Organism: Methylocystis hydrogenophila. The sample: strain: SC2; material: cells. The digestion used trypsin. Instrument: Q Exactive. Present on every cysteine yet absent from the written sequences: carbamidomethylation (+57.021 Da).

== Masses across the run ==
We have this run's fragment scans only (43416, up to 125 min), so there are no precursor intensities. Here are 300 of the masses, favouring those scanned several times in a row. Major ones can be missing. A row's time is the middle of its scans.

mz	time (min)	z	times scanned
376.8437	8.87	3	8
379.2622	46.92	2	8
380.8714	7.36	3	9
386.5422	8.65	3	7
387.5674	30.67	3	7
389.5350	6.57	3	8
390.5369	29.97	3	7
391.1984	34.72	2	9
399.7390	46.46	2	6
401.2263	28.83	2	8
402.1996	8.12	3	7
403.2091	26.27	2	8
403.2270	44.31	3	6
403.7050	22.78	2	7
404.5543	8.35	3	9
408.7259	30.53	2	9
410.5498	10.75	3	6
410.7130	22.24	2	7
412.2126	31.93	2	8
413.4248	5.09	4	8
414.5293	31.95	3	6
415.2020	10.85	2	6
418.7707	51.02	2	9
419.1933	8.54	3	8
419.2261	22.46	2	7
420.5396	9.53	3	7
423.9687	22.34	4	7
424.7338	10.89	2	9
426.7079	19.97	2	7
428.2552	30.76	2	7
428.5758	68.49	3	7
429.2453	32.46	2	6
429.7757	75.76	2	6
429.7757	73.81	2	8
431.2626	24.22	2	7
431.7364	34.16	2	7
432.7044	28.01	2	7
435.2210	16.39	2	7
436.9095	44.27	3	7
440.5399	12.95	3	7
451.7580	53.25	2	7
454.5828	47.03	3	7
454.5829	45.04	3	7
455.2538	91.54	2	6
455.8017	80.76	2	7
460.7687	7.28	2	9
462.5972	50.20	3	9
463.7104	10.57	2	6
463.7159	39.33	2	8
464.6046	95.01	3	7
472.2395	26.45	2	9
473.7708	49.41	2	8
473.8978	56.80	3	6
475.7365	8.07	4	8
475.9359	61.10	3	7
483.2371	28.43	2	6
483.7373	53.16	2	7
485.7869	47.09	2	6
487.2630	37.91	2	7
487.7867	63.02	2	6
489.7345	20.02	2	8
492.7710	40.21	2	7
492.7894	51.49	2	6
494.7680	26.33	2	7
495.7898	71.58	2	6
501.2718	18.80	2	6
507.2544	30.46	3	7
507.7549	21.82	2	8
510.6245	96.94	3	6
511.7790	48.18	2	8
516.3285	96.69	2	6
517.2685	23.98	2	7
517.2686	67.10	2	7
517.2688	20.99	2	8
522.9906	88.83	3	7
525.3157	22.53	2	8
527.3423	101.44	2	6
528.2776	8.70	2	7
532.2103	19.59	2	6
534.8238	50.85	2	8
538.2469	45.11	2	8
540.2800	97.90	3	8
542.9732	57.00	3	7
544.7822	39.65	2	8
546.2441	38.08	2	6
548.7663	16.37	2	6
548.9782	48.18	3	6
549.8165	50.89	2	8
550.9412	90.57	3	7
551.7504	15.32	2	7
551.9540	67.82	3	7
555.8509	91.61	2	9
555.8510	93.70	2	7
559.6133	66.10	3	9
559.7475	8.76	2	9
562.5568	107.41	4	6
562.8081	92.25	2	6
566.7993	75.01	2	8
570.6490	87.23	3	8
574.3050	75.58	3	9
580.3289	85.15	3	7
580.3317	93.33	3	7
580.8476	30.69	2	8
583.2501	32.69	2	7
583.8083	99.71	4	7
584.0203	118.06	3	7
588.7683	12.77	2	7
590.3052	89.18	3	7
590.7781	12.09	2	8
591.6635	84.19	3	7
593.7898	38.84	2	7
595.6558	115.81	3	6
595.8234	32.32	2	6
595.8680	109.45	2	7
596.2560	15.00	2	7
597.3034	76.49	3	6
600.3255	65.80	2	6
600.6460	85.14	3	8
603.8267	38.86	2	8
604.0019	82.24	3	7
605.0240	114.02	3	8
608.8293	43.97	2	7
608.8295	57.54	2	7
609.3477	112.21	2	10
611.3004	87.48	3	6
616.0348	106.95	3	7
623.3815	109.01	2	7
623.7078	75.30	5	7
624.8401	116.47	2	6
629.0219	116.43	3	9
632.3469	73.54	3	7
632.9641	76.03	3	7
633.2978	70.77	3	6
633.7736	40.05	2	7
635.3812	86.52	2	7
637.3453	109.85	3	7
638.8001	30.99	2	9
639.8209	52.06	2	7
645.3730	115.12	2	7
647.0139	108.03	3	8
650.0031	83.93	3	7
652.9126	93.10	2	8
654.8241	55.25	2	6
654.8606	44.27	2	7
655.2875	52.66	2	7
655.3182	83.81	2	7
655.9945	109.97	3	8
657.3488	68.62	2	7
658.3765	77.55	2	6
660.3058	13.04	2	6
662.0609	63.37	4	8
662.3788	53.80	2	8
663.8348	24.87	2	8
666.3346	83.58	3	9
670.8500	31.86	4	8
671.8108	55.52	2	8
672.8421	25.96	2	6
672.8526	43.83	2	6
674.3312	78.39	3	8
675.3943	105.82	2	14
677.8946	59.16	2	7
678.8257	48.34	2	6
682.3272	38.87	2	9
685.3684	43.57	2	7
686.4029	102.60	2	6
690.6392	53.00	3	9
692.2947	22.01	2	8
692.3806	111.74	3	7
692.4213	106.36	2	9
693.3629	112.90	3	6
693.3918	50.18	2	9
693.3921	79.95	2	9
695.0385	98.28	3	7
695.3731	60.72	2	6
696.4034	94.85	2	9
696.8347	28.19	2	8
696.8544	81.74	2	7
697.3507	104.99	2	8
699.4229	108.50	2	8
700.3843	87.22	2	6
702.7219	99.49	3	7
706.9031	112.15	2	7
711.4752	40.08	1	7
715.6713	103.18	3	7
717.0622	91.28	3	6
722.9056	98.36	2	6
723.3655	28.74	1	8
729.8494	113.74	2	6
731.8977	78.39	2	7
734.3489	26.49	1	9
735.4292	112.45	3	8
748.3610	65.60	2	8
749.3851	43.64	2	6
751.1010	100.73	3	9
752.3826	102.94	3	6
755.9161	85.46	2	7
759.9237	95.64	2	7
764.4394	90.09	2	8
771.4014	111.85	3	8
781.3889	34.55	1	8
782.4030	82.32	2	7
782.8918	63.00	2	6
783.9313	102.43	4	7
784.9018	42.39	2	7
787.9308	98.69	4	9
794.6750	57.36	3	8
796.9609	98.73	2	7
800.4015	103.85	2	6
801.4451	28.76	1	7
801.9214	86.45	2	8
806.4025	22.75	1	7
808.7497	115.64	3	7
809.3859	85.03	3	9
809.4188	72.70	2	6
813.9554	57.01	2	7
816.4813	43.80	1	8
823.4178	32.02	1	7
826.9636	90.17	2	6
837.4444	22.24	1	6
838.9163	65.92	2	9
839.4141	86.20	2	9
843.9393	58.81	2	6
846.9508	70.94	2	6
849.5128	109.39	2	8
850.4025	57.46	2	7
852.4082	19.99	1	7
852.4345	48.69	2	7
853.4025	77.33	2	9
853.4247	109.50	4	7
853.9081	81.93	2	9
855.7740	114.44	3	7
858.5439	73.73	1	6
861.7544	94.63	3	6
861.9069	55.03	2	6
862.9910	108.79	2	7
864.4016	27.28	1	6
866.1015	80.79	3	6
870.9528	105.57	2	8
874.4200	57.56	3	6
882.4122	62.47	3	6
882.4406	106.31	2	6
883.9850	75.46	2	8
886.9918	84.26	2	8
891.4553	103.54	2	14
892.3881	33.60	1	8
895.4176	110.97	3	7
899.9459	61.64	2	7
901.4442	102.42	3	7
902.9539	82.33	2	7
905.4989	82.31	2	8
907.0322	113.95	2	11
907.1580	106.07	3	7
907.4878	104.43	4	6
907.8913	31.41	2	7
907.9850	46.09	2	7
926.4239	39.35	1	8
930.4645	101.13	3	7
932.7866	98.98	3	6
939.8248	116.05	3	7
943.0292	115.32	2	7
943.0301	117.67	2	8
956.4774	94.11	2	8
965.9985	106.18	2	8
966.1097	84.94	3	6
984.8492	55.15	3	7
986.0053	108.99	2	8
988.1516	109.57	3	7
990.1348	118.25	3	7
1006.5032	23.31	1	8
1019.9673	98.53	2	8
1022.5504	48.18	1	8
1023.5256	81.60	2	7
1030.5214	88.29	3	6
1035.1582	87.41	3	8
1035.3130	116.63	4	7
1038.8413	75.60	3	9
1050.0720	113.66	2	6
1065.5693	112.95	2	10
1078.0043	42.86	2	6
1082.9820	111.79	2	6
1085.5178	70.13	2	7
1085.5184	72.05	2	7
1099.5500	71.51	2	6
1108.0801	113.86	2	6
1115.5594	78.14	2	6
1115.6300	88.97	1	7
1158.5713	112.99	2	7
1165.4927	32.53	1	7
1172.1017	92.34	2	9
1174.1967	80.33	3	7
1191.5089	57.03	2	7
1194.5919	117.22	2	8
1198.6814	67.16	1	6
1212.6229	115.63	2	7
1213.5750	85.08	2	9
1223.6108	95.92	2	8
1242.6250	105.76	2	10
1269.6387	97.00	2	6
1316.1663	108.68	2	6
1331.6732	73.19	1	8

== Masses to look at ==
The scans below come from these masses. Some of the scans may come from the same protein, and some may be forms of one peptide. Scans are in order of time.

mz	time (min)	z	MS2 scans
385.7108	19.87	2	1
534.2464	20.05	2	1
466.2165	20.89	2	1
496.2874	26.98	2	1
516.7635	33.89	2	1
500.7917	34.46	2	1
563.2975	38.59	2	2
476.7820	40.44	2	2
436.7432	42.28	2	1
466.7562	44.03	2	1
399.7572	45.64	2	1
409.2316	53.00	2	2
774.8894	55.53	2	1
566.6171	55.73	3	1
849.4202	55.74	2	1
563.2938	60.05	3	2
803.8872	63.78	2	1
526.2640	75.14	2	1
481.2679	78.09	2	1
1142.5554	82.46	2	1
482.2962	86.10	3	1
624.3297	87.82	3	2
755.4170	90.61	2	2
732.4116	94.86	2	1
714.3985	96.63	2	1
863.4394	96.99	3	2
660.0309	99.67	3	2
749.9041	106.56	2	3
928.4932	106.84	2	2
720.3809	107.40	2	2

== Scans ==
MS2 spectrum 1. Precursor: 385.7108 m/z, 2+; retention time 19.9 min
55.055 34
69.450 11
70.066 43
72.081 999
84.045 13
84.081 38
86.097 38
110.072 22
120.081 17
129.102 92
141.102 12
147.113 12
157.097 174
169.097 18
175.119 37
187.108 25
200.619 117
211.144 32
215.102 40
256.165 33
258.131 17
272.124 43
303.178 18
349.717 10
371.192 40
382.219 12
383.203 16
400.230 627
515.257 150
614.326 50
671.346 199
Putative peptide: VGVDPAGR
Match confidence: very strong, 99%
Source protein: DsbE family thiol:disulfide interchange protein (F7D13_08555, A0ABX6EJ93, Methylocystis rosea)
Peaks accounted for: 175.12: y1 +R | 303.18: y3 +AG | 400.23: y4 +P | 200.62: y4^2+ | 515.26: y5 +D | 258.13: y5^2+ | 614.33: y6 +V | 671.35: y7 +G | 157.10: b2 +VG | 256.17: b3 +V | 371.19: b4 +D | 382.22: y4-H2O | 383.20: y4-NH3 | 129.10: a2 | 141.10: PA-CO internal | 169.10: PA internal | 187.11: VD-CO internal | 215.10: VD internal | 272.12: GVD internal | 70.07: imm(P) | 72.08: imm(V)

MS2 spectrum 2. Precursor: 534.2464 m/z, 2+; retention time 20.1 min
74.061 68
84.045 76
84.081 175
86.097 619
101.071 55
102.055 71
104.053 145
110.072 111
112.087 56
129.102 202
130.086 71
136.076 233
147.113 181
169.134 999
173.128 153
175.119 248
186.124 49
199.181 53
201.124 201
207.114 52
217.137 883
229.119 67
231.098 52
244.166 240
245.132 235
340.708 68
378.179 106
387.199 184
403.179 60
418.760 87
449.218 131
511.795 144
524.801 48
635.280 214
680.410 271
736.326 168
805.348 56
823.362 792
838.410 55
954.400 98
Putative peptide: LMSTGEACAK
Match confidence: very strong, 99%
Source protein: Glycoside hydrolase family 3 protein (F7D13_07180, A0ABX6EGD2, Methylocystis rosea)
Peaks accounted for: 147.11: y1 +K | 378.18: y3 +CA | 449.22: y4 +A | 635.28: y6 +GE | 736.33: y7 +T | 823.36: y8 +S | 954.40: y9 +M | 245.13: b2 +LM | 129.10: y1-H2O | 130.09: y1-NH3 | 201.12: y2-NH3 | 805.35: y8-H2O | 403.18: y8-H2O^2+ | 217.14: a2 | 74.06: imm(T) | 84.05: imm(E-H2O) | 84.08: imm(K-NH3) | 86.10: imm(L/I) | 102.06: imm(E) | 104.05: imm(M)

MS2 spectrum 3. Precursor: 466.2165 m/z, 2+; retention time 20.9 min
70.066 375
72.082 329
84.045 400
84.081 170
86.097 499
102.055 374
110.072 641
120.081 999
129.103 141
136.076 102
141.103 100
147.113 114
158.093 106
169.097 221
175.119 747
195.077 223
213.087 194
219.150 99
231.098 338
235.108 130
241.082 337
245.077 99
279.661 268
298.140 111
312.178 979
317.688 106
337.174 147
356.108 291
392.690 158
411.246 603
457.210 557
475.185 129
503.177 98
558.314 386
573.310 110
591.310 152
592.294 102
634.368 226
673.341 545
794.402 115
Putative peptide: EEDFVHR
Match confidence: very strong, 99%
Source protein: DNA gyrase subunit A (gyrA, A0ABX6ED46, Methylocystis rosea)
Peaks accounted for: 175.12: y1 +R | 312.18: y2 +H | 411.25: y3 +V | 558.31: y4 +F | 279.66: y4^2+ | 673.34: y5 +D | 337.17: y5^2+ | 158.09: y1-NH3 | 392.69: y6-H2O^2+ | 241.08: b2-H2O | 356.11: b3-H2O | 503.18: b4-H2O | 102.06: a1 | 231.10: a2 | 457.21: parent-H2O^2+ | 245.08: ED internal | 72.08: imm(V) | 84.05: imm(E-H2O) | 110.07: imm(H) | 120.08: imm(F)

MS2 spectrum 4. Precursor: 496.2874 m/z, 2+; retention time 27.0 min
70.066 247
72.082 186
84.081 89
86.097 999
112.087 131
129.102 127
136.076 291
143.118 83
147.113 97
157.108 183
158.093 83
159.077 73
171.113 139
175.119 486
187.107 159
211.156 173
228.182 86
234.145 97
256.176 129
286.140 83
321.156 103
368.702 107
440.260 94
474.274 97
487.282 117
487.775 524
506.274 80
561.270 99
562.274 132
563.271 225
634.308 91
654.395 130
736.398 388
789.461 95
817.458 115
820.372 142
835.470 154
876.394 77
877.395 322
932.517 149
Putative peptide: RVPLSTYR
Match confidence: very strong, 99%
Source protein: DNA gyrase subunit A (gyrA, A0ABX6ED46, Methylocystis rosea)
Peaks accounted for: 175.12: y1 +R | 736.40: y6 | 368.70: y6^2+ | 835.47: y7 +V | 256.18: b2 +RV | 654.40: b6 | 817.46: b7 +Y | 157.11: y1-H2O | 158.09: y1-NH3 | 321.16: y2-NH3 | 228.18: a2 | 789.46: a7 | 487.28: parent-H2O^2+ | 487.78: parent-NH3^2+ | 70.07: imm(P) | 72.08: imm(V) | 86.10: imm(L/I) | 112.09: imm(R-NH3) | 136.08: imm(Y)

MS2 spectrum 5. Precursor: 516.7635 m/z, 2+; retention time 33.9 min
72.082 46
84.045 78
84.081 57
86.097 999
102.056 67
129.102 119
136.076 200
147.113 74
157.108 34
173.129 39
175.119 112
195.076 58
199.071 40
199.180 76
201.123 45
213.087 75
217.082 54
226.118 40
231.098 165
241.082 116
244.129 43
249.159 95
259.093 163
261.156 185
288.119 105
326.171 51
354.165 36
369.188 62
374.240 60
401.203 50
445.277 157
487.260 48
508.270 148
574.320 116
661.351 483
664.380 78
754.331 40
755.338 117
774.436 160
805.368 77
Putative peptide: EEISEALNK
Match confidence: very strong, 99%
Source protein: DNA gyrase subunit A (gyrA, A0ABX6ED46, Methylocystis rosea)
Peaks accounted for: 147.11: y1 +K | 261.16: y2 +N | 374.24: y3 +L | 445.28: y4 +A | 574.32: y5 +E | 661.35: y6 +S | 774.44: y7 +I | 259.09: b2 +EE | 129.10: y1-H2O | 244.13: y2-NH3 | 241.08: b2-H2O | 354.17: b3-H2O | 102.06: a1 | 231.10: a2 | 173.13: IS-CO internal | 199.07: SE-H2O internal | 201.12: IS internal | 217.08: SE internal | 288.12: SEA internal | 401.20: ISEA internal | 84.05: imm(E-H2O) | 84.08: imm(K-NH3) | 86.10: imm(L/I)

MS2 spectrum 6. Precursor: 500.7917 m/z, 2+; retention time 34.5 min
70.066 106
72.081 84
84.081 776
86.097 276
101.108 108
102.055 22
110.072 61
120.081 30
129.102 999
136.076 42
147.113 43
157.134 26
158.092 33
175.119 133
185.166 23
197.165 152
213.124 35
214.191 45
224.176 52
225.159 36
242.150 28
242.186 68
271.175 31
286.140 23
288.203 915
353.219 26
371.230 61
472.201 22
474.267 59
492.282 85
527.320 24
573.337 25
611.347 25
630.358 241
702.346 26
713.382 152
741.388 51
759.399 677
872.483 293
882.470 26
Putative peptide: KIEGVADLR
Match confidence: very strong, 99%
Source protein: DNA gyrase subunit A (gyrA, A0ABX6ED46, Methylocystis rosea)
Peaks accounted for: 175.12: y1 +R | 288.20: y2 +L | 474.27: y4 +AD | 573.34: y5 +V | 630.36: y6 +G | 759.40: y7 +E | 872.48: y8 +I | 242.19: b2 +KI | 371.23: b3 +E | 527.32: b5 +GV | 713.38: b7 +AD | 158.09: y1-NH3 | 271.18: y2-NH3 | 741.39: y7-H2O | 224.18: b2-H2O | 225.16: b2-NH3 | 353.22: b3-H2O | 101.11: a1 | 214.19: a2 | 492.28: parent-NH3^2+ | 286.14: EGV internal | 72.08: imm(V) | 84.08: imm(K-NH3) | 86.10: imm(L/I) | 102.06: imm(E)

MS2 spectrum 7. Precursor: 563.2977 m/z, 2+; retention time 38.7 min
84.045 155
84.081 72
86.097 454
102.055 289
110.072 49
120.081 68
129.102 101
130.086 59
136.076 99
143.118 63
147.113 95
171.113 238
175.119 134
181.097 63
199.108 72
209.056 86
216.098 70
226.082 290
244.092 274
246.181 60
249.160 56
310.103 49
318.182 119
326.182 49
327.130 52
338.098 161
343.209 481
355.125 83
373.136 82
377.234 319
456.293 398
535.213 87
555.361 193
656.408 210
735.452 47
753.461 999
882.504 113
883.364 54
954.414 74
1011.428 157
Putative peptide: ENEPTVLPAR
Match confidence: very strong, 99%
Source protein: DNA gyrase subunit A (gyrA, A0ABX6ED46, Methylocystis rosea)
Peaks accounted for: 175.12: y1 +R | 343.21: y3 +PA | 456.29: y4 +L | 555.36: y5 +V | 656.41: y6 +T | 753.46: y7 +P | 377.23: y7^2+ | 882.50: y8 +E | 244.09: b2 +EN | 373.14: b3 +E | 326.18: y3-NH3 | 735.45: y7-H2O | 226.08: b2-H2O | 355.13: b3-H2O | 102.06: a1 | 216.10: a2 | 171.11: PT-CO internal | 181.10: PT-H2O internal | 199.11: PT internal | 84.05: imm(E-H2O) | 86.10: imm(L/I)

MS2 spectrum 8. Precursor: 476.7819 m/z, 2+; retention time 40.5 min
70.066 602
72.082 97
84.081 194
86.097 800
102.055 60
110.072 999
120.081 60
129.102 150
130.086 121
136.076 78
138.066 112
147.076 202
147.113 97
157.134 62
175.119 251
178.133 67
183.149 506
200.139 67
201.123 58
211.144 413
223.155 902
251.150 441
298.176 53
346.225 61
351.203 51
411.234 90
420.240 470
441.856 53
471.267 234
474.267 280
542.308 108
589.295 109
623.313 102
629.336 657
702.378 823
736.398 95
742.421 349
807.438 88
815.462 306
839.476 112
Putative peptide: LPLSAPQAR
Match confidence: very strong, 99%
Source protein: DNA gyrase subunit A (gyrA, A0ABX6ED46, Methylocystis rosea)
Peaks accounted for: 175.12: y1 +R | 471.27: y4 +PQA | 542.31: y5 +A | 629.34: y6 +S | 742.42: y7 +L | 839.48: y8 +P | 420.24: y8^2+ | 211.14: b2 +LP | 411.23: y8-H2O^2+ | 183.15: a2 | 201.12: LS internal | 298.18: PLS internal | 70.07: imm(P) | 86.10: imm(L/I)

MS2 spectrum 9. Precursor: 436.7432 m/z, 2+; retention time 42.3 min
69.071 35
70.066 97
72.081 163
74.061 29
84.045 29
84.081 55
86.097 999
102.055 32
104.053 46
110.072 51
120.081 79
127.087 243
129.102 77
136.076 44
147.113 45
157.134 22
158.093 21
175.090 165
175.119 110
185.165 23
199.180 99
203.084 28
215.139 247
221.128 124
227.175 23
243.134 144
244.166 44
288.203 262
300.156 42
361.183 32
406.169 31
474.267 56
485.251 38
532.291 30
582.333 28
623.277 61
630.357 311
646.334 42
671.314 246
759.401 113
Compared with scan 6, this peptide measures about 128.10 Da lighter. Recurring here: that scan's y1, y2, y4, y6 and y7. Shifted by that mass: scan 6's b3 to 243.13 (b2 here).
Putative peptide: IEGVADLR
Match confidence: very strong, 99%
Source protein: DNA gyrase subunit A (gyrA, A0ABX6ED46, Methylocystis rosea)
Peaks accounted for: 175.12: y1 +R | 288.20: y2 +L | 474.27: y4 +AD | 630.36: y6 +GV | 759.40: y7 +E | 243.13: b2 +IE | 300.16: b3 +G | 158.09: y1-NH3 | 215.14: a2 | 72.08: imm(V) | 84.05: imm(E-H2O) | 86.10: imm(L/I) | 102.06: imm(E)

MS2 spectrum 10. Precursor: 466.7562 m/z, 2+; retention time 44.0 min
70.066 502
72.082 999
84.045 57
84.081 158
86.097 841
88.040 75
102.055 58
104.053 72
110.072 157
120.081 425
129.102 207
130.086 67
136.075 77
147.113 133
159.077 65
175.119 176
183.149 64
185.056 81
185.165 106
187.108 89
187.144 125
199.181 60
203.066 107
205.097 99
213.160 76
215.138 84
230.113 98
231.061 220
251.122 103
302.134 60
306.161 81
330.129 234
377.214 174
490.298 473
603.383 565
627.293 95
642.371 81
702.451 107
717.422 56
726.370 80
Putative peptide: DDVLLTTR
Match confidence: very strong, 99%
Source protein: DNA gyrase subunit A (gyrA, A0ABX6ED46, Methylocystis rosea)
Peaks accounted for: 175.12: y1 +R | 377.21: y3 +TT | 490.30: y4 +L | 603.38: y5 +L | 702.45: y6 +V | 231.06: b2 +DD | 330.13: b3 +V | 88.04: a1 | 203.07: a2 | 302.13: a3 | 185.17: VL-CO internal | 187.14: LT-CO internal | 213.16: VL internal | 215.14: LT internal | 72.08: imm(V) | 86.10: imm(L/I)

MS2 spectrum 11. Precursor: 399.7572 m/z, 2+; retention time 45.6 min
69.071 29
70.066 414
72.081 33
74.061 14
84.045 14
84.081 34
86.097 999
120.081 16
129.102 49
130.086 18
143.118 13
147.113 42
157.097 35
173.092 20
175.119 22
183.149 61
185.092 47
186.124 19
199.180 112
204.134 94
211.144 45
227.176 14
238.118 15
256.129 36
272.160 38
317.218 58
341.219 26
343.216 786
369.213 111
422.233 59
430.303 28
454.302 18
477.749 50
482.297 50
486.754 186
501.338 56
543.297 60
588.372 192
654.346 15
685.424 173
Putative peptide: IPSALIGK
Match confidence: very strong, 99%
Source protein: DsbE family thiol:disulfide interchange protein (F7D13_08555, A0ABX6EJ93, Methylocystis rosea)
Peaks accounted for: 147.11: y1 +K | 204.13: y2 +G | 317.22: y3 +I | 430.30: y4 +L | 501.34: y5 +A | 588.37: y6 +S | 685.42: y7 +P | 343.22: y7^2+ | 211.14: b2 +IP | 369.21: b4 +SA | 482.30: b5 +L | 129.10: y1-H2O | 130.09: y1-NH3 | 186.12: y2-H2O | 183.15: a2 | 341.22: a4 | 454.30: a5 | 157.10: PS-CO internal | 185.09: PS internal | 199.18: LI-CO internal | 227.18: LI internal | 238.12: PSA-H2O internal | 256.13: PSA internal | 272.16: SAL internal | 70.07: imm(P) | 84.08: imm(K-NH3) | 86.10: imm(L/I)

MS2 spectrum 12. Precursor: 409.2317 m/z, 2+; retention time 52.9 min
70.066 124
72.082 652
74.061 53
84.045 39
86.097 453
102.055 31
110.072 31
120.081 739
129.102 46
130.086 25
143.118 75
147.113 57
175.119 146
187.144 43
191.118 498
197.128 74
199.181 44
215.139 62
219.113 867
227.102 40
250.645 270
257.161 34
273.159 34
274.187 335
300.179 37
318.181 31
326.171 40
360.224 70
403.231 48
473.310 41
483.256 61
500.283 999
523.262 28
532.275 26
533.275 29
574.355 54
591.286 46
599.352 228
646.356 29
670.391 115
Putative peptide: FAVPEVR
Match confidence: very strong, 99%
Source protein: DNA gyrase subunit A (gyrA, A0ABX6ED46, Methylocystis rosea)
Peaks accounted for: 175.12: y1 +R | 274.19: y2 +V | 403.23: y3 +E | 500.28: y4 +P | 250.65: y4^2+ | 599.35: y5 +V | 300.18: y5^2+ | 670.39: y6 +A | 219.11: b2 +FA | 318.18: b3 +V | 257.16: y2-NH3 | 483.26: y4-NH3 | 191.12: a2 | 197.13: VP internal | 227.10: PE internal | 326.17: VPE internal | 70.07: imm(P) | 72.08: imm(V) | 84.05: imm(E-H2O) | 102.06: imm(E) | 120.08: imm(F)

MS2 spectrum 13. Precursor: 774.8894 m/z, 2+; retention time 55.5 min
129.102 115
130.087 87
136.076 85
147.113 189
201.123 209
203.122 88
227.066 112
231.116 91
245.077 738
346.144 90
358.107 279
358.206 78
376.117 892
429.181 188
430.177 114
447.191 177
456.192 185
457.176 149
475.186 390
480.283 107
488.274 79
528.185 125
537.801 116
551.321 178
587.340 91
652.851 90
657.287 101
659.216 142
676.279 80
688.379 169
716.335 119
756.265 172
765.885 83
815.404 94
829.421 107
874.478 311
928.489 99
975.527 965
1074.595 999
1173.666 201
Putative peptide: EDMVVTVSHAGYIK
Match confidence: very strong, 99%
Source protein: DNA gyrase subunit A (gyrA, A0ABX6ED46, Methylocystis rosea)
Peaks accounted for: 147.11: y1 +K | 480.28: y4 +GYI | 551.32: y5 +A | 688.38: y6 +H | 874.48: y8 +VS | 975.53: y9 +T | 1074.60: y10 +V | 537.80: y10^2+ | 1173.67: y11 +V | 587.34: y11^2+ | 652.85: y12^2+ +M | 245.08: b2 +ED | 376.12: b3 +M | 475.19: b4 +V | 129.10: y1-H2O | 130.09: y1-NH3 | 227.07: b2-H2O | 358.11: b3-H2O | 457.18: b4-H2O | 657.29: b6-H2O | 447.19: a4 | 765.89: parent-H2O^2+ | 201.12: VT internal | 203.12: MV-CO internal | 231.12: MV internal | 346.14: DMV internal | 136.08: imm(Y)

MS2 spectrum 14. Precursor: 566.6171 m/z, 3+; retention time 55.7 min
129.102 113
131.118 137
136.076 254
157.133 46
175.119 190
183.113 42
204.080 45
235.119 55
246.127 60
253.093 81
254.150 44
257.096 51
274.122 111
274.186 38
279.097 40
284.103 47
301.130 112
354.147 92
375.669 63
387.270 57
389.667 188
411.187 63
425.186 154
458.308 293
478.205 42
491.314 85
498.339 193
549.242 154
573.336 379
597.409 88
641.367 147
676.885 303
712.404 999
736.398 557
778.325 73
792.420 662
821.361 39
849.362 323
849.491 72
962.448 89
Putative peptide: YHPHGDAAIYDALVR
Match confidence: very strong, 99%
Source protein: DNA gyrase subunit A (gyrA, A0ABX6ED46, Methylocystis rosea)
Peaks accounted for: 175.12: y1 +R | 274.19: y2 +V | 387.27: y3 +L | 458.31: y4 +A | 573.34: y5 +D | 736.40: y6 +Y | 301.13: b2 +YH | 354.15: b6^2+ | 778.33: b7 +A | 389.67: b7^2+ | 849.36: b8 +A | 425.19: b8^2+ | 962.45: b9 +I | 235.12: HP internal | 279.10: YD internal | 478.21: PHGDA internal | 549.24: PHGDAA internal | 136.08: imm(Y)

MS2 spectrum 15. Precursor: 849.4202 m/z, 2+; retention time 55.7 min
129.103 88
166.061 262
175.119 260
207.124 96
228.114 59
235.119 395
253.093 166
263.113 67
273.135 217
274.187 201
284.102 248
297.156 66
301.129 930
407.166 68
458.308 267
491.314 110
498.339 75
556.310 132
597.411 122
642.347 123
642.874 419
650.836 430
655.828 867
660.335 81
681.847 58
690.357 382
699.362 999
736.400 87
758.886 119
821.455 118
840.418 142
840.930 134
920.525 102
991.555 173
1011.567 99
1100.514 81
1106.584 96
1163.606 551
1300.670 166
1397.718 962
The same neutral mass as scan 14, in a different charge state and at about the same time. The peaks in common include that scan's b2, y1, y2, y4 and y6.
Putative peptide: YHPHGDAAIYDALVR
Match confidence: very strong, 99%
Source protein: DNA gyrase subunit A (gyrA, A0ABX6ED46, Methylocystis rosea)
Peaks accounted for: 175.12: y1 +R | 274.19: y2 +V | 458.31: y4 +AL | 736.40: y6 +YD | 920.53: y8 +AI | 991.56: y9 +A | 1106.58: y10 +D | 1163.61: y11 +G | 1300.67: y12 +H | 650.84: y12^2+ | 1397.72: y13 +P | 699.36: y13^2+ | 301.13: b2 +YH | 556.31: y5-NH3 | 690.36: y13-H2O^2+ | 758.89: y14-H2O^2+ | 273.14: a2 | 840.42: parent-H2O^2+ | 207.12: HP-CO internal | 235.12: HP internal | 407.17: PHGD internal

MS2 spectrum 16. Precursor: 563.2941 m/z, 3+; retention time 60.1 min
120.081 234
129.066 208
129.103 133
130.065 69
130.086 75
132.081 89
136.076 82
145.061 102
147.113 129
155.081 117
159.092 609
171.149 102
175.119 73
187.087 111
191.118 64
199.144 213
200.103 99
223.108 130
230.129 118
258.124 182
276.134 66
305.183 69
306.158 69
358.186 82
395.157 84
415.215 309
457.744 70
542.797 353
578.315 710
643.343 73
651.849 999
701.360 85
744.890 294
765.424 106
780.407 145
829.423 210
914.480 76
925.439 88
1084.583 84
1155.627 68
Putative peptide: unknown

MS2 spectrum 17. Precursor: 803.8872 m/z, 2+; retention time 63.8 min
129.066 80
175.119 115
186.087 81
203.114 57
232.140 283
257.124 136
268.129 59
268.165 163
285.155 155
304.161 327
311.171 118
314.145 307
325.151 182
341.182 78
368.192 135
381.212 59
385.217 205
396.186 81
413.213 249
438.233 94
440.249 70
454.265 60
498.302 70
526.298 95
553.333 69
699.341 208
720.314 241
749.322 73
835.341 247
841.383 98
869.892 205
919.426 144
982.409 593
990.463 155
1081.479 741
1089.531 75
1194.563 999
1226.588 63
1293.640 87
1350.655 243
Putative peptide: GAQGVIVFDTAEDER
Match confidence: very strong, 99%
Source protein: a variant or close relative of DNA gyrase subunit A (gyrA, A0ABX6ED46, Methylocystis rosea)
Peaks accounted for: 175.12: y1 +R | 304.16: y2 +E | 720.31: y6 | 835.34: y7 +D | 982.41: y8 +F | 1081.48: y9 +V | 1194.56: y10 +I | 1293.64: y11 +V | 1350.66: y12 +G | 129.07: b2 +GA | 257.12: b3 +Q | 314.15: b4 +G | 413.21: b5 +V | 526.30: b6 +I | 396.19: b5-NH3 | 385.22: a5 | 498.30: a6 | 186.09: QG internal | 285.16: QGV internal
Probable second peptide in the scan: VGVTTIVGPDGDAHVYQPSPADGR (3+), giving 232.14: y2 | 699.34: y7 | 990.46: y9 | 1089.53: y10 | 1226.59: y11

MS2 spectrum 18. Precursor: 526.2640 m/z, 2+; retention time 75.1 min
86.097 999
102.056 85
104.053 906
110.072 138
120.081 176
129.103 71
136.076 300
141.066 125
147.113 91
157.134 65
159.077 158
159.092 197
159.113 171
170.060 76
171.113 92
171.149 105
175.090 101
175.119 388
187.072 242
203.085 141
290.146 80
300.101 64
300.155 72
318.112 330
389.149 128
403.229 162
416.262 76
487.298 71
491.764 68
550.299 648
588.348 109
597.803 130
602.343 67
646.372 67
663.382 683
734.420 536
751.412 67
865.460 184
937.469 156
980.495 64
Putative peptide: unidentified

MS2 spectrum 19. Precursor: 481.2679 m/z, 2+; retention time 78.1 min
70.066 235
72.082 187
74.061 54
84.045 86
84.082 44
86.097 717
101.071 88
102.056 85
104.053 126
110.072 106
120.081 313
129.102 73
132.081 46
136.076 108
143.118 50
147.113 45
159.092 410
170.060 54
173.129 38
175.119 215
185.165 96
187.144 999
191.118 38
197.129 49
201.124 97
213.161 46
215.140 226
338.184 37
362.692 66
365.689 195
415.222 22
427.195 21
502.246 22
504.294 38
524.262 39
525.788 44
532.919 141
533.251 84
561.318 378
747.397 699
Putative peptide: TLWGMVVR
Match confidence: very strong, 98%
Source protein: tRNA (Cytidine/uridine-2'-O-)-methyltransferase TrmJ (lasT, A0A9W6LRW3, Methylocystis echinoides)
Peaks accounted for: 175.12: y1 +R | 504.29: y4 +MVV | 561.32: y5 +G | 747.40: y6 +W | 215.14: b2 +TL | 365.69: y6-NH3^2+ | 197.13: b2-H2O | 74.06: a1 | 187.14: a2 | 72.08: imm(V) | 86.10: imm(L/I) | 104.05: imm(M) | 159.09: imm(W)

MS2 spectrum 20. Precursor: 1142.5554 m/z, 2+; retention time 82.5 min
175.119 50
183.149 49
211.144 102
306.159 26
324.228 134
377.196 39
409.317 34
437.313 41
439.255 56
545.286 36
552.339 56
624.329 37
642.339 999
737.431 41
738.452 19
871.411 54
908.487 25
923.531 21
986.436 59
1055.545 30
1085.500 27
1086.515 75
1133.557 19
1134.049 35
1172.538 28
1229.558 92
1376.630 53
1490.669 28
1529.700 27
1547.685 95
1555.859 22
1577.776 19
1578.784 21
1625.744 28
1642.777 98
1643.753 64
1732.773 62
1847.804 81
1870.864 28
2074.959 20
Putative peptide: LPLIDGQGNFGSVDNDPPAAMR
Match confidence: very strong, 99%
Source protein: DNA gyrase subunit A (gyrA, A0ABX6ED46, Methylocystis rosea)
Peaks accounted for: 175.12: y1 +R | 306.16: y2 +M | 377.20: y3 +A | 545.29: y5 +PA | 642.34: y6 +P | 871.41: y8 +ND | 986.44: y9 +D | 1085.50: y10 +V | 1172.54: y11 +S | 1229.56: y12 +G | 1376.63: y13 +F | 1490.67: y14 +N | 1547.69: y15 +G | 1732.77: y17 +GQ | 1847.80: y18 +D | 211.14: b2 +LP | 324.23: b3 +L | 437.31: b4 +I | 552.34: b5 +D | 908.49: b9 | 1055.55: b10 +F | 1642.78: b16 | 1625.74: b16-NH3 | 183.15: a2 | 409.32: a4 | 1133.56: parent-H2O^2+ | 1134.05: parent-NH3^2+ | 439.26: PLID internal

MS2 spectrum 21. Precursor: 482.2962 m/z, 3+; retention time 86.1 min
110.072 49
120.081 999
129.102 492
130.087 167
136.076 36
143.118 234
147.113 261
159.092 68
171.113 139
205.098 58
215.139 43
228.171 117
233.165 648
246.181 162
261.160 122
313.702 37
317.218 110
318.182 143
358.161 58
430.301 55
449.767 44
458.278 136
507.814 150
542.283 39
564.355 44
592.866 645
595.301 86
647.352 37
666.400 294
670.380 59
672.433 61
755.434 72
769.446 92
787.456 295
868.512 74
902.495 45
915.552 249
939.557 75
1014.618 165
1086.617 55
Putative peptide: LFGIVKDELLAVK
Match confidence: very strong, 99%
Source protein: DNA gyrase subunit A (gyrA, A0ABX6ED46, Methylocystis rosea)
Peaks accounted for: 147.11: y1 +K | 246.18: y2 +V | 317.22: y3 +A | 430.30: y4 +L | 672.43: y6 +EL | 787.46: y7 +D | 915.55: y8 +K | 458.28: y8^2+ | 1014.62: y9 +V | 507.81: y9^2+ | 564.36: y10^2+ +I | 592.87: y11^2+ +G | 666.40: y12^2+ +F | 261.16: b2 +LF | 318.18: b3 +G | 902.50: b8 | 129.10: y1-H2O | 130.09: y1-NH3 | 228.17: y2-H2O | 769.45: y7-H2O | 449.77: y8-NH3^2+ | 233.17: a2 | 143.12: GI-CO internal | 171.11: GI internal | 205.10: FG internal | 358.16: DEL internal | 120.08: imm(F)

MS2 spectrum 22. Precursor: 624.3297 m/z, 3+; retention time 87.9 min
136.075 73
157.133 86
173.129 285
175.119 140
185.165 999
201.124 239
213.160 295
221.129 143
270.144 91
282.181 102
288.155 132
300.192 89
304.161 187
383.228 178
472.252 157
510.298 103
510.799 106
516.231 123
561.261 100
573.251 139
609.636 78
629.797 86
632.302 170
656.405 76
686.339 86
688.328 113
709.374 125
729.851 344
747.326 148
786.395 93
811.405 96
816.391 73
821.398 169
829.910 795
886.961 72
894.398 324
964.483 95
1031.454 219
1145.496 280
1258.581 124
Putative peptide: VISLSILNHFDAAGEER
Match confidence: strong, 90%
Source protein: DNA gyrase subunit A (gyrA, A0ABX6ED46, Methylocystis rosea)
Peaks accounted for: 175.12: y1 +R | 304.16: y2 +E | 561.26: y5 +AGE | 632.30: y6 +A | 747.33: y7 +D | 894.40: y8 +F | 1031.45: y9 +H | 516.23: y9^2+ | 1145.50: y10 +N | 573.25: y10^2+ | 1258.58: y11 +L | 629.80: y11^2+ | 686.34: y12^2+ +I | 729.85: y13^2+ +S | 786.40: y14^2+ +L | 829.91: y15^2+ +S | 213.16: b2 +VI | 300.19: b3 +S | 821.40: y15-NH3^2+ | 282.18: b3-H2O | 185.17: a2 | 173.13: IS-CO internal | 201.12: IS internal | 270.14: SLS-H2O internal | 288.16: SLS internal

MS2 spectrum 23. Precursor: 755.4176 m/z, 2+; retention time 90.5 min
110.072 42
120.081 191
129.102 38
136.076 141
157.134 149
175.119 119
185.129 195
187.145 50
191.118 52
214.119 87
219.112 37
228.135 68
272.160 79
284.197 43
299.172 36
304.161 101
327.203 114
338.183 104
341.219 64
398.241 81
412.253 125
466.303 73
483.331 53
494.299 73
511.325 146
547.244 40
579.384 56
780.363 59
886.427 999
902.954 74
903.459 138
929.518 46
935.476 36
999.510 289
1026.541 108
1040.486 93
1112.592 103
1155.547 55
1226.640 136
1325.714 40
Putative peptide: ALVNLLPLEQN[Deamidated]ER
Match confidence: weak, 60%
Close rivals: ALVNLLPLEQ[Deamidated]NER, weak, 40%
Source protein: DNA gyrase subunit A (gyrA, A0ABX6ED46, Methylocystis rosea)
Peaks accounted for (first sequence): 175.12: y1 +R | 304.16: y2 +E | 547.24: y4 +QN[Deamidated] | 886.43: y7 +PLE | 999.51: y8 +L | 1112.59: y9 +L | 1226.64: y10 +N | 1325.71: y11 +V | 185.13: b2 +AL | 284.20: b3 +V | 398.24: b4 +N | 511.33: b5 +L | 494.30: b5-NH3 | 157.13: a2 | 483.33: a5 | 214.12: VN internal | 228.14: NL internal | 327.20: LVN internal | 341.22: NLL internal

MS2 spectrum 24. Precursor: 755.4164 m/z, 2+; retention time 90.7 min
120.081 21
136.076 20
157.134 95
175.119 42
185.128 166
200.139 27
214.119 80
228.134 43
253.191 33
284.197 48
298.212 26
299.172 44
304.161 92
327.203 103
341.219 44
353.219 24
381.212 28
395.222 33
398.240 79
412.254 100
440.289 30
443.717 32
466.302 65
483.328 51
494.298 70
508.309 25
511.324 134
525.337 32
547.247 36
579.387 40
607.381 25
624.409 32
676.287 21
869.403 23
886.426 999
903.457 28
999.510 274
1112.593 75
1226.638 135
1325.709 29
Putative peptide: ALVNLLPLEQN[Deamidated]ER
Match confidence: moderate, 70%
Close rivals: ALVNLLPLEQ[Deamidated]NER, very weak, 30%
Source protein: DNA gyrase subunit A (gyrA, A0ABX6ED46, Methylocystis rosea)
Peaks accounted for (first sequence): 175.12: y1 +R | 304.16: y2 +E | 547.25: y4 +QN[Deamidated] | 676.29: y5 +E | 886.43: y7 +PL | 443.72: y7^2+ | 999.51: y8 +L | 1112.59: y9 +L | 1226.64: y10 +N | 1325.71: y11 +V | 185.13: b2 +AL | 284.20: b3 +V | 398.24: b4 +N | 511.32: b5 +L | 624.41: b6 +L | 869.40: y7-NH3 | 381.21: b4-NH3 | 494.30: b5-NH3 | 607.38: b6-NH3 | 157.13: a2 | 483.33: a5 | 200.14: NL-CO internal | 214.12: VN internal | 228.13: NL internal | 327.20: LVN internal | 341.22: NLL internal | 440.29: LVNL internal

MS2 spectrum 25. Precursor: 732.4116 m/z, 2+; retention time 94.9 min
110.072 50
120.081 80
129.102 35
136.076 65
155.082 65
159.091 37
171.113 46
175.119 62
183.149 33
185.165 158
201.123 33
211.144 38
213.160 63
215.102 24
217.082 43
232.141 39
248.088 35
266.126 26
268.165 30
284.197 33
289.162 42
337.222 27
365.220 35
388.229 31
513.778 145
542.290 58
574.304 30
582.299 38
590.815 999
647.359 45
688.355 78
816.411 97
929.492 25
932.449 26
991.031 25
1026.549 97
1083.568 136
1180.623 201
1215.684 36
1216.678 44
Putative peptide: LGLPGPLQNWVNR
Match confidence: very strong, 99%
Source protein: LysM peptidoglycan-binding domain-containing protein (EHO51_14190, A0A3G8M8A2, Methylocystis rosea)
Peaks accounted for: 175.12: y1 +R | 289.16: y2 +N | 388.23: y3 +V | 574.30: y4 +W | 688.36: y5 +N | 816.41: y6 +Q | 929.49: y7 +L | 1026.55: y8 +P | 513.78: y8^2+ | 1083.57: y9 +G | 542.29: y9^2+ | 1180.62: y10 +P | 590.82: y10^2+ | 647.36: y11^2+ +L | 171.11: b2 +LG | 284.20: b3 +L | 582.30: y10-NH3^2+ | 155.08: PG internal | 183.15: LP-CO internal | 211.14: LP internal | 268.17: GLP internal | 365.22: LPGP internal | 159.09: imm(W)

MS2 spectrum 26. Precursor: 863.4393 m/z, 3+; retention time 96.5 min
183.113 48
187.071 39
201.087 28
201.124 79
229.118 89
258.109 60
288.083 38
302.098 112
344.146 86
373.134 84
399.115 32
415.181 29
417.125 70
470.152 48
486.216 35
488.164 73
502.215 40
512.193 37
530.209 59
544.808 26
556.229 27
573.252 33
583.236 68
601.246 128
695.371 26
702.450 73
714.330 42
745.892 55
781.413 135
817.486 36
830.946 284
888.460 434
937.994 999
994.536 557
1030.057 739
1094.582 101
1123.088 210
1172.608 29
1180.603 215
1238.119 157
Putative peptide: LDDGEAIVDVATATERDDVLLTTR
Match confidence: very strong, 99%
Source protein: DNA gyrase subunit A (gyrA, A0ABX6ED46, Methylocystis rosea)
Peaks accounted for: 702.45: y6 | 817.49: y7 +D | 544.81: y9^2+ +RD | 695.37: y12^2+ +ATE | 745.89: y13^2+ +T | 781.41: y14^2+ +A | 830.95: y15^2+ +V | 888.46: y16^2+ +D | 937.99: y17^2+ +V | 994.54: y18^2+ +I | 1030.06: y19^2+ +A | 1094.58: y20^2+ +E | 1123.09: y21^2+ +G | 1180.60: y22^2+ +D | 1238.12: y23^2+ +D | 229.12: b2 +LD | 344.15: b3 +D | 530.21: b5 +GE | 601.25: b6 +A | 714.33: b7 +I | 583.24: b6-H2O | 201.12: a2 | 502.22: a5 | 573.25: a6 | 187.07: GE internal | 201.09: EA internal | 258.11: GEA internal | 288.08: DDG internal | 302.10: DGE internal | 373.13: DGEA internal | 417.13: DDGE internal

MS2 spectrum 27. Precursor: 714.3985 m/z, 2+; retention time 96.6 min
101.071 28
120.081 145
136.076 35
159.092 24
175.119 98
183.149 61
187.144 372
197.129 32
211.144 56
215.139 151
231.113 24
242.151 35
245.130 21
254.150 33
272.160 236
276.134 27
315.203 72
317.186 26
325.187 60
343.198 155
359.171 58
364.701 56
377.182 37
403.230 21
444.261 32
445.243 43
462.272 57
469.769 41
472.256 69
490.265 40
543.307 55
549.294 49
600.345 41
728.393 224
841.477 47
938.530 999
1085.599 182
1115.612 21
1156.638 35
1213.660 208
Putative peptide: TLGAFPLPVEIDR
Match confidence: very strong, 99%
Source protein: Ribose-5-phosphate isomerase A (rpiA, A0ABX6EL41, Methylocystis rosea)
Peaks accounted for: 175.12: y1 +R | 403.23: y3 +ID | 728.39: y6 +PVE | 364.70: y6^2+ | 841.48: y7 +L | 938.53: y8 +P | 469.77: y8^2+ | 1085.60: y9 +F | 543.31: y9^2+ | 1156.64: y10 +A | 1213.66: y11 +G | 215.14: b2 +TL | 272.16: b3 +G | 343.20: b4 +A | 490.27: b5 +F | 197.13: b2-H2O | 254.15: b3-H2O | 325.19: b4-H2O | 472.26: b5-H2O | 187.14: a2 | 315.20: a4 | 462.27: a5 | 183.15: PL-CO internal | 211.14: PL internal | 242.15: LGA internal | 245.13: FP internal | 276.13: GAF internal | 120.08: imm(F)

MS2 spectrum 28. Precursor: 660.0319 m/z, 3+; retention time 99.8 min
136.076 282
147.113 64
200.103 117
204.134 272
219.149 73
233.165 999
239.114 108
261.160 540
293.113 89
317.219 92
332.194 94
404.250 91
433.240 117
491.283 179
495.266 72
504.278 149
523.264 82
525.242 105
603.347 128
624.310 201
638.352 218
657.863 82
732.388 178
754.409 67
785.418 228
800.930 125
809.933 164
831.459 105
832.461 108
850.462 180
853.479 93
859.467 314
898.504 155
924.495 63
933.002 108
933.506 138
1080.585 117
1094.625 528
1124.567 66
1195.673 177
Putative peptide: LFVANTHTPVLFFSSLGK
Match confidence: very strong, 99%
Source protein: DNA gyrase subunit A (gyrA, A0ABX6ED46, Methylocystis rosea)
Peaks accounted for: 147.11: y1 +K | 204.13: y2 +G | 317.22: y3 +L | 404.25: y4 +S | 491.28: y5 +S | 638.35: y6 +F | 785.42: y7 +F | 898.50: y8 +L | 1094.63: y10 +PV | 1195.67: y11 +T | 809.93: y15^2+ | 859.47: y16^2+ +V | 933.00: y17^2+ +F | 261.16: b2 +LF | 1080.59: b10 | 657.86: y12-H2O^2+ | 800.93: y15-H2O^2+ | 850.46: y16-H2O^2+ | 924.50: y17-NH3^2+ | 233.17: a2 | 239.11: TH internal | 933.51: y17^2+ isotope

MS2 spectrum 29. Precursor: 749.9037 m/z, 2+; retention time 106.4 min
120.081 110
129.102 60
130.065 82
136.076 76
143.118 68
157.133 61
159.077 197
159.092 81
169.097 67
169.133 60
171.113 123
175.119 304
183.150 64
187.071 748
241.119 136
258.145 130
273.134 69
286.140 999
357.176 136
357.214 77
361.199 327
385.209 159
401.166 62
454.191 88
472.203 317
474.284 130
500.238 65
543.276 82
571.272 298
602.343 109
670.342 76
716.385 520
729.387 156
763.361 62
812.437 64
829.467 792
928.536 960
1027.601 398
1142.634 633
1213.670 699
Putative peptide: DAVADVVLNQLWR
Match confidence: very strong, 99%
Source protein: DNA gyrase subunit A (gyrA, A0ABX6ED46, Methylocystis rosea)
Peaks accounted for: 175.12: y1 +R | 361.20: y2 +W | 474.28: y3 +L | 602.34: y4 +Q | 716.39: y5 +N | 829.47: y6 +L | 928.54: y7 +V | 1027.60: y8 +V | 1142.63: y9 +D | 1213.67: y10 +A | 187.07: b2 +DA | 286.14: b3 +V | 357.18: b4 +A | 472.20: b5 +D | 571.27: b6 +V | 670.34: b7 +V | 812.44: y6-NH3 | 454.19: b5-H2O | 159.08: a2 | 258.15: a3 | 543.28: a6 | 143.12: AV-CO internal | 171.11: AV internal | 385.21: VADV internal | 159.09: imm(W)

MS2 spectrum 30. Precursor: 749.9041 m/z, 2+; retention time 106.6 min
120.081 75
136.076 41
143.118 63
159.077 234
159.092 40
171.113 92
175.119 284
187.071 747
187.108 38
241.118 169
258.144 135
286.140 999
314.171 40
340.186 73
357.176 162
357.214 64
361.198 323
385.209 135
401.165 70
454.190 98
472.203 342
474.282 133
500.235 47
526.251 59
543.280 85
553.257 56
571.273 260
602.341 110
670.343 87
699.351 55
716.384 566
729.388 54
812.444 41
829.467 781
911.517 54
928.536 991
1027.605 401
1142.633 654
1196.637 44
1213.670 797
Same precursor as scan 29 and at about the same time. Recurring here: scan 29's y3, y4, y5, y6, y7, y8, y9 and y10.
Putative peptide: DAVADVVLNQLWR
Match confidence: very strong, 99%
Source protein: DNA gyrase subunit A (gyrA, A0ABX6ED46, Methylocystis rosea)
Peaks accounted for: 175.12: y1 +R | 361.20: y2 +W | 474.28: y3 +L | 602.34: y4 +Q | 716.38: y5 +N | 829.47: y6 +L | 928.54: y7 +V | 1027.61: y8 +V | 1142.63: y9 +D | 1213.67: y10 +A | 187.07: b2 +DA | 286.14: b3 +V | 357.18: b4 +A | 472.20: b5 +D | 571.27: b6 +V | 670.34: b7 +V | 699.35: y5-NH3 | 812.44: y6-NH3 | 911.52: y7-NH3 | 1196.64: y10-NH3 | 454.19: b5-H2O | 553.26: b6-H2O | 159.08: a2 | 258.14: a3 | 543.28: a6 | 143.12: AV-CO internal | 171.11: AV internal | 314.17: DVV internal | 385.21: VADV internal | 159.09: imm(W)

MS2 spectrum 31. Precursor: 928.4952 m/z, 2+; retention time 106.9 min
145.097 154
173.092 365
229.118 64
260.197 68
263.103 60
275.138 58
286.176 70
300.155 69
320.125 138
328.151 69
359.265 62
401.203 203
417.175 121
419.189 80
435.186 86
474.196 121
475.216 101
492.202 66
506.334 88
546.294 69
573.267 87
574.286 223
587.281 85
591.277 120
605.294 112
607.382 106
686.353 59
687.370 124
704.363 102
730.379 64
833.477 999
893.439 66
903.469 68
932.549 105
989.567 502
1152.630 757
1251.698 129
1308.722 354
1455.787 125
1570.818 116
Putative peptide: TAIDFGVYGVPETFVIK
Match confidence: very strong, 99%
Source protein: DsbE family thiol:disulfide interchange protein (F7D13_08555, A0ABX6EJ93, Methylocystis rosea)
Peaks accounted for: 260.20: y2 +IK | 359.27: y3 +V | 506.33: y4 +F | 607.38: y5 +T | 833.48: y7 +PE | 932.55: y8 +V | 989.57: y9 +G | 1152.63: y10 +Y | 1251.70: y11 +V | 1308.72: y12 +G | 1455.79: y13 +F | 1570.82: y14 +D | 173.09: b2 +TA | 286.18: b3 +I | 401.20: b4 +D | 605.29: b6 +FG | 704.36: b7 +V | 587.28: b6-H2O | 686.35: b7-H2O | 145.10: a2 | 229.12: ID internal | 263.10: DF internal | 300.16: AID internal | 320.13: DFG internal | 328.15: PET internal | 419.19: DFGV internal | 475.22: PETF internal | 574.29: PETFV internal | 687.37: PETFVI internal

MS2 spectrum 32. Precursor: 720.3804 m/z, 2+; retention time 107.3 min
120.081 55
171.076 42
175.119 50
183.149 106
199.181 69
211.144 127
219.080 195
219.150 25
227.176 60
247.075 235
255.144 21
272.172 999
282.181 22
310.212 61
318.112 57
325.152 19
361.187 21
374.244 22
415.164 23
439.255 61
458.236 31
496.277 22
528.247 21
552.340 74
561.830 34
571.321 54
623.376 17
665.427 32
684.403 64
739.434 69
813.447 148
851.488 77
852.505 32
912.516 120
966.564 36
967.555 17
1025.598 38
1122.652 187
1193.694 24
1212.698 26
Putative peptide: DMAPLVELIADPR
Match confidence: very strong, 99%
Source protein: DNA gyrase subunit A (gyrA, A0ABX6ED46, Methylocystis rosea)
Peaks accounted for: 175.12: y1 +R | 272.17: y2 +P | 458.24: y4 +AD | 571.32: y5 +I | 684.40: y6 +L | 813.45: y7 +E | 912.52: y8 +V | 1025.60: y9 +L | 1122.65: y10 +P | 561.83: y10^2+ | 1193.69: y11 +A | 247.08: b2 +DM | 318.11: b3 +A | 415.16: b4 +P | 528.25: b5 +L | 255.14: y2-NH3 | 219.08: a2 | 183.15: PL-CO internal | 199.18: LI-CO internal | 211.14: PL internal | 227.18: LI internal | 282.18: APL internal | 310.21: PLV internal | 439.26: PLVE internal | 552.34: PLVEL internal | 665.43: PLVELI internal

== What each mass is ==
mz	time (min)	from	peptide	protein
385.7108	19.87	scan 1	VGVDPAGR	DsbE family thiol:disulfide interchange protein (A0ABX6EJ93)
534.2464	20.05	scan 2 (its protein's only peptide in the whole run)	LMSTGEACAK	Glycoside hydrolase family 3 protein (A0ABX6EGD2) (rests on one peptide)
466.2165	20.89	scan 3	EEDFVHR	gyrA
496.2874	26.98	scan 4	RVPLSTYR	gyrA
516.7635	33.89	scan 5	EEISEALNK	gyrA
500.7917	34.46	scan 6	KIEGVADLR	gyrA
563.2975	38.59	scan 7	ENEPTVLPAR	gyrA
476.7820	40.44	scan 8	LPLSAPQAR	gyrA
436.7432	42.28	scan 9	IEGVADLR	gyrA
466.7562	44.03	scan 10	DDVLLTTR	gyrA
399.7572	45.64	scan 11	IPSALIGK	DsbE family thiol:disulfide interchange protein (A0ABX6EJ93)
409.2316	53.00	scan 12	FAVPEVR	gyrA
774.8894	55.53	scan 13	EDMVVTVSHAGYIK	gyrA
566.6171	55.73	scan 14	YHPHGDAAIYDALVR	gyrA
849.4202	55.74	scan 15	YHPHGDAAIYDALVR	gyrA
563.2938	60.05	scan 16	unknown	-
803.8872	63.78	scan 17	GAQGVIVFDTAEDER	a variant or close relative of gyrA
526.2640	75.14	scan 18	unknown	-
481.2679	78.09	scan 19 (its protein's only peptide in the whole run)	TLWGMVVR	lasT (rests on one peptide)
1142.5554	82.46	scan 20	LPLIDGQGNFGSVDNDPPAAMR	gyrA
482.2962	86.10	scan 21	LFGIVKDELLAVK	gyrA
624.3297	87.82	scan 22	VISLSILNHFDAAGEER	gyrA
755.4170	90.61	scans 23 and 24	ALVNLLPLEQN[Deamidated]ER (site uncertain)	gyrA
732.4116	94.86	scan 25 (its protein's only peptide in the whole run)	LGLPGPLQNWVNR	LysM peptidoglycan-binding domain-containing protein (A0A3G8M8A2) (rests on one peptide)
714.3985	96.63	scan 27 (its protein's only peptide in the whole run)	TLGAFPLPVEIDR	rpiA (rests on one peptide)
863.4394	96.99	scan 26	LDDGEAIVDVATATERDDVLLTTR	gyrA
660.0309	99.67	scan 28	LFVANTHTPVLFFSSLGK	gyrA
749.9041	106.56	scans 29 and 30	DAVADVVLNQLWR	gyrA
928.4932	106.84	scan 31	TAIDFGVYGVPETFVIK	DsbE family thiol:disulfide interchange protein (A0ABX6EJ93)
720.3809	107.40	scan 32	DMAPLVELIADPR	gyrA

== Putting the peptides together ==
- Scans 1, 11 and 31: 3 peptides of DsbE family thiol:disulfide interchange protein (F7D13_08555, A0ABX6EJ93, Methylocystis rosea). These scans cover residues 38-45 and 136-160 of its 198 residues.
- Scans 3, 4, 5, 6, 7, 8, 9, 10, 12, 13, 14, 15, 17, 20, 21, 22, 23, 24, 26, 28, 29, 30 and 32: 20 peptides of DNA gyrase subunit A (gyrA, A0ABX6ED46, Methylocystis rosea) or of its close relatives.